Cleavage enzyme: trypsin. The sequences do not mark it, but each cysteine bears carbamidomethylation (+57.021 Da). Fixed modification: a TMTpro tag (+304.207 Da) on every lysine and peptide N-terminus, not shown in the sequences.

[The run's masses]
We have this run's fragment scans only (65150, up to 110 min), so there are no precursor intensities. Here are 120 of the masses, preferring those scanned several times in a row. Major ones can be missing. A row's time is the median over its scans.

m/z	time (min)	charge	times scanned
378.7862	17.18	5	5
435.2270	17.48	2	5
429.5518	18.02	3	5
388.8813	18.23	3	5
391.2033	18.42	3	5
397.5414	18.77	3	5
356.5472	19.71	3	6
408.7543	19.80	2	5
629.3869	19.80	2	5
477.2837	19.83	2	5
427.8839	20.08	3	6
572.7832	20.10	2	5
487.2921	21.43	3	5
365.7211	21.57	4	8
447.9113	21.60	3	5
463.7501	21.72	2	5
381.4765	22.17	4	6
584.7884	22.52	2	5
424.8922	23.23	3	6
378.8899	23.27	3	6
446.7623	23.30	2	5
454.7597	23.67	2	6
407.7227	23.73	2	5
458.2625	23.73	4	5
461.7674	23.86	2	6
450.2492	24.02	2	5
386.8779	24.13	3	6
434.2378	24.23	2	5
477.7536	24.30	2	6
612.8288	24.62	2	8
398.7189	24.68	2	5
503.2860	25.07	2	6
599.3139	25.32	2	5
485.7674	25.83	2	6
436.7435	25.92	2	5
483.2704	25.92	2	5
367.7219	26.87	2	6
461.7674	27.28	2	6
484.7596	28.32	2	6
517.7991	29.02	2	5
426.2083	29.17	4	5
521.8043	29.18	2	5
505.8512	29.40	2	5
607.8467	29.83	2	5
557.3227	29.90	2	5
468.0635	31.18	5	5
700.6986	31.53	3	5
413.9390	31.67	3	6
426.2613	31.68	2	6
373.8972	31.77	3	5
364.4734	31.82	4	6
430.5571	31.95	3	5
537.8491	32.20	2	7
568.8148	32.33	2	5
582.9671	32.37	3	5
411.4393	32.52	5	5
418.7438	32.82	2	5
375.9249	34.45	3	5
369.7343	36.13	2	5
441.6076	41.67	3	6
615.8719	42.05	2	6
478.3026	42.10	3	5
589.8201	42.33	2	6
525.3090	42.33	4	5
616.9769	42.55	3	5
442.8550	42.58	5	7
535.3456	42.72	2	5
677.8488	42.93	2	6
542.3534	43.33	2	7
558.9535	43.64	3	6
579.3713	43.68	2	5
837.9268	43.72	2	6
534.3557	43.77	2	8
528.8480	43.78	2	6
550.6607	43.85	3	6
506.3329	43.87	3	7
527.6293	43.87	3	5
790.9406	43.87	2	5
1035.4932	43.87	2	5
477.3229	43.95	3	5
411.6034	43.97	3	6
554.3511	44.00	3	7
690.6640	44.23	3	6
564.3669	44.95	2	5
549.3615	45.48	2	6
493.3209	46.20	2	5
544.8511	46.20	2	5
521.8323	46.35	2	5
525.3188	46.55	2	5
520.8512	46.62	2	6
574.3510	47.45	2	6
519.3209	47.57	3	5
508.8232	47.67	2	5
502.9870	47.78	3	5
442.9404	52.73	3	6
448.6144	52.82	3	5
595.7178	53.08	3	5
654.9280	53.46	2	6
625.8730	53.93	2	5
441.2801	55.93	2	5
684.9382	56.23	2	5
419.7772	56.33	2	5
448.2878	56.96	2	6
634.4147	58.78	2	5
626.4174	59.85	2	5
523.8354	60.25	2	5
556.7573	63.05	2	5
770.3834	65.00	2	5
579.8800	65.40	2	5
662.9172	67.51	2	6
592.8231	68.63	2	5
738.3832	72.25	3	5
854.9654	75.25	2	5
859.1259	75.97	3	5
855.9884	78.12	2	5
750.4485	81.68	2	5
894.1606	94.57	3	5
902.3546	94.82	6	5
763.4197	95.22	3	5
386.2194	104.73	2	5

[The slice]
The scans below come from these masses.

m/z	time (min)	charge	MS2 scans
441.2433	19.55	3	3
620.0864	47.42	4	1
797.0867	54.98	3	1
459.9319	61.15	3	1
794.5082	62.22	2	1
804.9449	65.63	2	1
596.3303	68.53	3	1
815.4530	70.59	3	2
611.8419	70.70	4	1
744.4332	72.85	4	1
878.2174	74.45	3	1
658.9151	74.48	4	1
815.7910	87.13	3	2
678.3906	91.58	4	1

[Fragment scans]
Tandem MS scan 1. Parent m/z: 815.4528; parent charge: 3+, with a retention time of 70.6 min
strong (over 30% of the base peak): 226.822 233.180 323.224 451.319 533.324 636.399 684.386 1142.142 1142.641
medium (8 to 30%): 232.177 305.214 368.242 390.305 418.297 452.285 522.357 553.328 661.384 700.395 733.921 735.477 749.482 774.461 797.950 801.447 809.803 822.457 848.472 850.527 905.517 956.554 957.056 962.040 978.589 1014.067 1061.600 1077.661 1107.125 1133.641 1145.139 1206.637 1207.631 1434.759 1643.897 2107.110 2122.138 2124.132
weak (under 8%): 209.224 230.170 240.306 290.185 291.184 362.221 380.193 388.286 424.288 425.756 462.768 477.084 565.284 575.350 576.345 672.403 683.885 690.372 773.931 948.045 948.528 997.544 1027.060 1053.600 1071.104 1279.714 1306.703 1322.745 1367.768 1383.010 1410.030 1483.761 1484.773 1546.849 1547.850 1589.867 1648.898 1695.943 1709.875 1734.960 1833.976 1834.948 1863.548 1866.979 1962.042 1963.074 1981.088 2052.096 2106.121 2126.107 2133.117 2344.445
Likeliest peptide: FTFTPPQGVTVDDQRK
Probability correct: 99%
Labelled peaks:
mz,ion
451.319,y1
801.447,b4
822.457,y12(2+)
305.214,tag ion
368.242,y3(2+)
452.285,b1
1643.897,y12
735.477,y3
661.384,y9(2+)
700.395,b3
553.328,b2
773.931,y11(2+)
1547.850,y11 iso1
425.756,y4(2+)
424.288,a1
1546.849,y11
672.403,a3
1279.714,b9
1709.875,b13

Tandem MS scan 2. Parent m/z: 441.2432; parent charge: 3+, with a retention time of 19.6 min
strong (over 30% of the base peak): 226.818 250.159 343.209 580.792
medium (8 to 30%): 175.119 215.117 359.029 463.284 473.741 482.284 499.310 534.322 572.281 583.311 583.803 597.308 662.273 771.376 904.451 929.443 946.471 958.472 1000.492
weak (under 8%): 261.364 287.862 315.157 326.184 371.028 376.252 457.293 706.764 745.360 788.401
Likeliest peptide: ASASSDRPAR
Probability correct: 99%
Labelled peaks:
mz,ion
343.209,y3
250.159,y4(2+)
929.443,y9-17
499.310,y4
771.376,y7-17
482.284,y4-17
175.119,y1
463.284,b2
534.322,b3
597.308,y5-17
473.741,y9(2+)
946.471,y9
326.184,y3-17
376.252,b1
788.401,y7

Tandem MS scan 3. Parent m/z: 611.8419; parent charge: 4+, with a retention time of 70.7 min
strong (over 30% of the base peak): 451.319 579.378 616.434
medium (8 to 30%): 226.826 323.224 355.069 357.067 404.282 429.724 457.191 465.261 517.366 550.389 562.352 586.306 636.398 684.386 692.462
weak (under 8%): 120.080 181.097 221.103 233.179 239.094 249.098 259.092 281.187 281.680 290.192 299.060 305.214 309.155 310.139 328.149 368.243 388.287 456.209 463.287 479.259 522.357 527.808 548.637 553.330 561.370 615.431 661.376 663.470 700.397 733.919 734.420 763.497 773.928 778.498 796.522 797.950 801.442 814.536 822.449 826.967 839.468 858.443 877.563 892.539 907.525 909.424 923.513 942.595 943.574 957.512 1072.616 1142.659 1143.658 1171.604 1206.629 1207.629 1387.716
Same neutral mass as scan 1, in a different charge state and at about the same time. Recurring here: that scan's b2, b3, b4, y1, y3(2+), y9(2+), y11(2+) and y12(2+).
Likeliest peptide: FTFTPPQGVTVDDQRK
Probability correct: 70%
Lower-ranked matches: FTFTPPQGVTVDDRQK [20%]
The peaks leave doubt about the order of one residue pair.
Labelled peaks (top candidate):
mz,ion
451.319,y1
661.376,y9(2+)
368.243,y3(2+)
305.214,tag ion
773.928,y11(2+)
700.397,b3
553.330,b2
548.637,y12(3+)
801.442,b4
120.080,F immonium
822.449,y12(2+)

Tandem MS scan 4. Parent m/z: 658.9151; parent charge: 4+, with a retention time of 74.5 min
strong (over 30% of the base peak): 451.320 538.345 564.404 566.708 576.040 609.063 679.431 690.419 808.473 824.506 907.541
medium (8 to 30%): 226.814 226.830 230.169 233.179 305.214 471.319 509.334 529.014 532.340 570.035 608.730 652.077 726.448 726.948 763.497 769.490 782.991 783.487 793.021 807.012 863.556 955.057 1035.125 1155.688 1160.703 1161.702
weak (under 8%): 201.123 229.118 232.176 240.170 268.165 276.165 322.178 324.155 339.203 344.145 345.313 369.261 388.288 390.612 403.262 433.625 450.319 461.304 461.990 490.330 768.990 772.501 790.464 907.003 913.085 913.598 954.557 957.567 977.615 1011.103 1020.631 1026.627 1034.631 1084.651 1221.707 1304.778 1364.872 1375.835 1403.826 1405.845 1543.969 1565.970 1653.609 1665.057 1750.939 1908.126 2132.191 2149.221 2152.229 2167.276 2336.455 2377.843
Likeliest peptide: KKELNSIVEDLK
Probability correct: 99%
Labelled peaks:
mz,ion
538.345,b6(3+)
451.320,y1
576.040,b7(3+)
808.473,y4
679.431,y3
907.541,y5
609.063,b8(3+)
564.404,y2
690.419,b10(3+)
509.334,b5(3+)
807.012,b6(2+)
652.077,b9(3+)
1035.125,b10(2+)
863.556,b7(2+)
305.214,tag ion
471.319,b4(3+)
763.497,b5(2+)
790.464,y4-18
433.625,b3(3+)
201.123,internal-SI
913.085,b8(2+)
1020.631,y6
1221.707,y8
977.615,b9(2+)
344.145,internal-VED
229.118,internal-VE
369.261,b1(2+)
390.612,b2(3+)

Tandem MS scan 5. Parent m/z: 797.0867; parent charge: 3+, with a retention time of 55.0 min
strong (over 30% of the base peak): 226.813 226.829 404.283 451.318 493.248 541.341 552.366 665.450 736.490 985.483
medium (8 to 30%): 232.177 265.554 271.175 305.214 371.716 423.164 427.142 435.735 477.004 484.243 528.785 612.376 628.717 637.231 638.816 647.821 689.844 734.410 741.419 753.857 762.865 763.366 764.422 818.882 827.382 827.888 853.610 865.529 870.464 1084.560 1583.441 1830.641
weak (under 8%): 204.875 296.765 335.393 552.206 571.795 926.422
Likeliest peptide: VHAEEDVGH(+15.99)TEEALTK
Probability correct: 75%
Labelled peaks:
mz,ion
552.366,y2
493.248,b6(2+)
451.318,y1
665.450,y3
736.490,y4
404.283,b1
985.483,b6
541.341,b2
827.888,b12(2+) iso1
647.821,b9(2+)
741.419,b4
763.366,b11(2+) iso1
762.865,b11(2+)
1084.560,b7
612.376,b3
865.529,y5
870.464,b5
827.382,b12(2+)
305.214,tag ion
271.175,b2(2+)
484.243,b6-18(2+)
753.857,b11-18(2+)
638.816,b9-18(2+)
435.735,b5(2+)

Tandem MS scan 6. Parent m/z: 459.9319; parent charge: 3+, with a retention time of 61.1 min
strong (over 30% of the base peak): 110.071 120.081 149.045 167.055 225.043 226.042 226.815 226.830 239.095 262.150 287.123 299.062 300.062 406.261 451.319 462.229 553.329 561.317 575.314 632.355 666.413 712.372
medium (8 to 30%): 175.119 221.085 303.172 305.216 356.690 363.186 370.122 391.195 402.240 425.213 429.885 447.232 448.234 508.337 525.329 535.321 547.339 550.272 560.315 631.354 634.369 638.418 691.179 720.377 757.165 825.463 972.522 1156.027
Likeliest peptide: TFLHLAESR
Probability correct: 99%
Labelled peaks:
mz,ion
666.413,b3
575.314,y5
553.329,b2
110.071,H immonium
462.229,y4
262.150,y2
406.261,b1
712.372,y6
120.081,F immonium
356.690,y6(2+)
638.418,a3
175.119,y1
972.522,y8
402.240,b4(2+)
535.321,b2-18
305.216,tag ion
825.463,y7
391.195,y3

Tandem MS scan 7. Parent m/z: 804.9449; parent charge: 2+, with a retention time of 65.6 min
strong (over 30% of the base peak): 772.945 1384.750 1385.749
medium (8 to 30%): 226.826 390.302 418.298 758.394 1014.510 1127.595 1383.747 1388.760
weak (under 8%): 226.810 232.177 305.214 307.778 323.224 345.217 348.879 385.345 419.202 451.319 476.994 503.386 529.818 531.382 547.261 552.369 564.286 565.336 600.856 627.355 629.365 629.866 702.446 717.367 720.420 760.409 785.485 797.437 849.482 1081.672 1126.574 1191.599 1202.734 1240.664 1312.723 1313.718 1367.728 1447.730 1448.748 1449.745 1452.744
Likeliest peptide: IIGGGM(+15.99)PVGAFGGR
Probability correct: 90%
Labelled peaks:
mz,ion
772.945,parent-64(2+)
418.298,b1
1127.595,y13-64
1014.510,y12-64
390.302,a1
305.214,tag ion
760.409,y8
785.485,b6-64
531.382,b2
1191.599,y13
849.482,b6
503.386,a2
702.446,b5
547.261,y6-17
564.286,y6
419.202,y4-17

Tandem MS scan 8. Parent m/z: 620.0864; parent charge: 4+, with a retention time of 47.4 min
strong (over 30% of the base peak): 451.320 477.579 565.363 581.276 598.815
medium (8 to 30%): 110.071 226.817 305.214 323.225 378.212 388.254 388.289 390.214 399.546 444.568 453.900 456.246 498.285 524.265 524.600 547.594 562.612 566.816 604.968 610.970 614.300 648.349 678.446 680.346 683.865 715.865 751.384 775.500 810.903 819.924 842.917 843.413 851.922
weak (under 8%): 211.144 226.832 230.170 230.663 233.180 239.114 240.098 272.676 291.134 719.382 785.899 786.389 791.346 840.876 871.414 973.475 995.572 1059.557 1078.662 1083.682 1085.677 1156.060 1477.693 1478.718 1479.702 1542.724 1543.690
Likeliest peptide: no reliable match

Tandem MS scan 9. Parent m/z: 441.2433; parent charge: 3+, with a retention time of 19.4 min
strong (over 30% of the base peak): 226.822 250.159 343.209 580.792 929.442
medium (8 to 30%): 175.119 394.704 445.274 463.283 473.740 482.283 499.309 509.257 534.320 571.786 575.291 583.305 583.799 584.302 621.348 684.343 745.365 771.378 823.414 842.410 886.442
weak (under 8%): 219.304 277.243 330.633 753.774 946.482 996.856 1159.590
Same precursor as scan 2 and at about the same time. Shared peaks include scan 2's b2, b3, y1, y3, y4, y4(2+) and y9(2+).
Likeliest peptide: ASASSDRPAR
Probability correct: 99%
Labelled peaks:
mz,ion
343.209,y3
250.159,y4(2+)
929.442,y9-17
771.378,y7-17
175.119,y1
499.309,y4
684.343,y6-17
534.320,b3
842.410,y8-17
473.740,y9(2+)
463.283,b2
823.414,b6
482.283,y4-17
445.274,b2-18
394.704,y7(2+)
621.348,b4

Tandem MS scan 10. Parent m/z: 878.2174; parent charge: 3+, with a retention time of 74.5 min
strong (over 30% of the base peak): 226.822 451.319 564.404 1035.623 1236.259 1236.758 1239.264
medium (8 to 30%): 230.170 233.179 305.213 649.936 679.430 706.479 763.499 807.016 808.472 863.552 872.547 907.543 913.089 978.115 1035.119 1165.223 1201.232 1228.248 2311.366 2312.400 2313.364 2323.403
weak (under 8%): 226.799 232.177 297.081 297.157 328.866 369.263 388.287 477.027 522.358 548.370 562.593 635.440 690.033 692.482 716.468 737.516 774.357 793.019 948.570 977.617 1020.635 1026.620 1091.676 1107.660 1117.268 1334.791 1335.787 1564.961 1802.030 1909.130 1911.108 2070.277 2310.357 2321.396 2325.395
The same neutral mass as scan 4, in a different charge state and at about the same time. Recurring here: that scan's b9(2+), b10(2+), y1, y2, y3, y4, y5 and y6.
Likeliest peptide: KKELNSIVEDLK
Probability correct: 99%
Labelled peaks:
mz,ion
451.319,y1
1035.623,b10(2+) iso1
564.404,y2
872.547,parent-17(3+)
1035.119,b10(2+)
808.472,y4
807.016,b6(2+)
907.543,y5
679.430,y3
863.552,b7(2+)
763.499,b5(2+)
305.213,tag ion
913.089,b8(2+)
978.115,b9(2+) iso1
706.479,b4(2+)
649.936,b3(2+)
977.617,b9(2+)
737.516,b1
1091.676,b11(2+)
948.570,y11(2+)
1107.660,y7
1335.787,y9 iso1
1334.791,y9
1020.635,y6
369.263,b1(2+)
1026.620,b10-17(2+)

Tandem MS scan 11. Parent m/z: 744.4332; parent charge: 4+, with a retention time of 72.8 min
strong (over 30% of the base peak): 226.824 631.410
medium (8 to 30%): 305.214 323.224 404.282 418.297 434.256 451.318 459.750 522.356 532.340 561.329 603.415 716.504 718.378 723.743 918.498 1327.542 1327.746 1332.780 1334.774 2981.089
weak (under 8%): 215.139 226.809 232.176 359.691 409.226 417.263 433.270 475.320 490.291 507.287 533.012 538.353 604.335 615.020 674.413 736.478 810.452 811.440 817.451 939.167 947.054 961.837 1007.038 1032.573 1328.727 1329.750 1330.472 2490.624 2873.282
Likeliest peptide: QGNNVTLQGVNDKVYTLAK
Probability correct: 90%
Labelled peaks:
mz,ion
451.318,y1
305.214,tag ion
522.356,y2
718.378,b4
918.498,b6
604.335,b3
736.478,y4
433.270,b1
490.291,b2
817.451,b5

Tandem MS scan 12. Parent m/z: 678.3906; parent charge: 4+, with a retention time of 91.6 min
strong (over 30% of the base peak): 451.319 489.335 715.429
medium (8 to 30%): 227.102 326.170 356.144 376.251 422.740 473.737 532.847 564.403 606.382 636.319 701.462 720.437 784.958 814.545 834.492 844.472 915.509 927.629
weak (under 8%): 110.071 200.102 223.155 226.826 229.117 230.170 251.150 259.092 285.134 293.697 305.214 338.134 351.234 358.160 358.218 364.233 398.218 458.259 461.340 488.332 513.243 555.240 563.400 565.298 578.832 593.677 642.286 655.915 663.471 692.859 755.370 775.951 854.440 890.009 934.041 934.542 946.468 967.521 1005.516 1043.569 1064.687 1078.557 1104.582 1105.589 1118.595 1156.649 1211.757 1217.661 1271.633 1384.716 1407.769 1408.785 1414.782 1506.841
Likeliest peptide: ALPEEAQVEEVFHILHLK
Probability correct: 99%
Labelled peaks:
mz,ion
489.335,b2
715.429,b4
451.319,y1
564.403,y2
701.462,y3
376.251,b1
814.545,y4
844.472,b5
356.144,internal-PEE
784.958,y10(2+)
915.509,b6
834.492,y11(2+)
532.847,y6(2+)
227.102,internal-PE
927.629,y5
720.437,y9(2+)
606.382,y7(2+)
890.009,y12-17(2+)
1043.569,b7
655.915,y8(2+)
110.071,H immonium
1064.687,y6
200.102,internal-AQ
461.340,a2
775.951,y10-18(2+)
398.218,internal-FHI
358.160,internal-VEE
259.092,internal-EE
351.234,y3(2+)
285.134,internal-FH
251.150,internal-HI
934.542,y13(2+) iso1
338.134,internal-PEE-18
364.233,internal-HIL
305.214,tag ion
555.240,internal-PEEAQ
1211.757,y7
934.041,y13(2+)
229.117,internal-VE
513.243,internal-EVFH
223.155,internal-HI-28

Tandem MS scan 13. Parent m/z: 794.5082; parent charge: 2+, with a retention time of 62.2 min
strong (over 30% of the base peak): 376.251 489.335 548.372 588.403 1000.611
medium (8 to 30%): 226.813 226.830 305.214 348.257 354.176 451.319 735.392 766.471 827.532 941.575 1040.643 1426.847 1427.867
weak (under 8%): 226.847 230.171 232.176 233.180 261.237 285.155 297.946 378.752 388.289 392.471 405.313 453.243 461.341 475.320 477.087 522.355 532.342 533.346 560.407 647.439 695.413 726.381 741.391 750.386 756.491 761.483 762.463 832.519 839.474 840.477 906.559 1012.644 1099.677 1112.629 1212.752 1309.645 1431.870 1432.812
Likeliest peptide: AIVPAANVPK
Probability correct: 99%
Labelled peaks:
mz,ion
548.372,y2
588.403,b3
489.335,b2
376.251,b1
1000.611,y7
941.575,b7
1040.643,b8
451.319,y1
305.214,tag ion
827.532,b6
348.257,a1
354.176,internal-PAAN
761.483,y4
647.439,y3
461.341,a2
832.519,y5
756.491,b5
453.243,internal-PAANV
1099.677,y8
560.407,a3
1012.644,a8
1212.752,y9
285.155,internal-ANV

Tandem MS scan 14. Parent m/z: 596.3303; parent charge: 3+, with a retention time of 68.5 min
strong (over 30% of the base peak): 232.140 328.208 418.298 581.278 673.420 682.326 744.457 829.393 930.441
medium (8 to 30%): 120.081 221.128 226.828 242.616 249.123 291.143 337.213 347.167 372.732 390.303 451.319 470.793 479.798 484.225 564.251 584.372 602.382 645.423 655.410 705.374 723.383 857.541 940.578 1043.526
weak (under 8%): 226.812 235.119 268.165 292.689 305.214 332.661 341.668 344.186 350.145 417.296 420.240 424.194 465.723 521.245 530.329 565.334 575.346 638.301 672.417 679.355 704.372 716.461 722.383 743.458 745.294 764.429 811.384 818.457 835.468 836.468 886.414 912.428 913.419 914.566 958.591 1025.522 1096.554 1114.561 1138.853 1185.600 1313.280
Likeliest peptide: LPSAALTFTPHDGR
Probability correct: 99%
Labelled peaks:
mz,ion
744.457,b5
581.278,y5
418.298,b1
673.420,b4
930.441,y8
829.393,y7
232.140,y2
682.326,y6
584.372,b3-18
602.382,b3
291.143,y5(2+)
120.081,F immonium
390.303,a1
242.616,y4(2+)
484.225,y4
1043.526,y9
347.167,y3
857.541,b6
940.578,b7-18
249.123,internal-TF
221.128,internal-TF-28
645.423,a4
655.410,b4-18
564.251,y5-17
305.214,tag ion
235.119,internal-PH
912.428,y8-18
716.461,a5
332.661,y6-18(2+)
1114.561,y10
811.384,y7-18
350.145,internal-PHD
341.668,y6(2+)
465.723,y8(2+)
1025.522,y9-18
958.591,b7
913.419,y8-17
1096.554,y10-18
1185.600,y11

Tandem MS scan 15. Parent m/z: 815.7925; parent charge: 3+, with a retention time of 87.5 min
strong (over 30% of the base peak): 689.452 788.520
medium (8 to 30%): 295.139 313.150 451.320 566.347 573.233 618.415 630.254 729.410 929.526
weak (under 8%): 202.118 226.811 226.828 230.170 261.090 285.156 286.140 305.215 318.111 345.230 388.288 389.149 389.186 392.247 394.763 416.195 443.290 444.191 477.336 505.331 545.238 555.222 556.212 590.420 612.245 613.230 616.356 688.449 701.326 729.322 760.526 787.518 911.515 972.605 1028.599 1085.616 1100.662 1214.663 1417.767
Likeliest peptide: SLLAVPSQMEGVLSYDK
Probability correct: 99%
Labelled peaks:
mz,ion
788.520,b5
689.452,b4
566.347,y2
729.410,y3
929.526,y5
451.320,y1
618.415,b3
313.150,internal-PSQ
630.254,internal-PSQMEG
295.139,internal-PSQ-18
573.233,internal-PSQME
505.331,b2
760.526,a5
444.191,internal-PSQM
1085.616,y7
318.111,internal-MEG
392.247,b1
1100.662,b8
305.215,tag ion
972.605,b7
261.090,internal-ME
1028.599,y6
1417.767,b11
590.420,a3
1214.663,y8
911.515,y5-18
477.336,a2
389.149,internal-QME
286.140,internal-EGV

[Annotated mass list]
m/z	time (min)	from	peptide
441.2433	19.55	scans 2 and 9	ASASSDRPAR
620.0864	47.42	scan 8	unassigned
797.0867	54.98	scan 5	VHAEEDVGH(+15.99)TEEALTK (uncertain)
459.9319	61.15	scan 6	TFLHLAESR
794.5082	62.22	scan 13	AIVPAANVPK
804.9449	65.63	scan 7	IIGGGM(+15.99)PVGAFGGR
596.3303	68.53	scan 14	LPSAALTFTPHDGR
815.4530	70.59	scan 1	FTFTPPQGVTVDDQRK
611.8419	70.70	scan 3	FTFTPPQGVTVDDQRK (uncertain)
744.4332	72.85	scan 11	QGNNVTLQGVNDKVYTLAK
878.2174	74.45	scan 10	KKELNSIVEDLK
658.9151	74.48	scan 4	KKELNSIVEDLK
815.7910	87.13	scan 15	SLLAVPSQMEGVLSYDK
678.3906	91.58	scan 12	ALPEEAQVEEVFHILHLK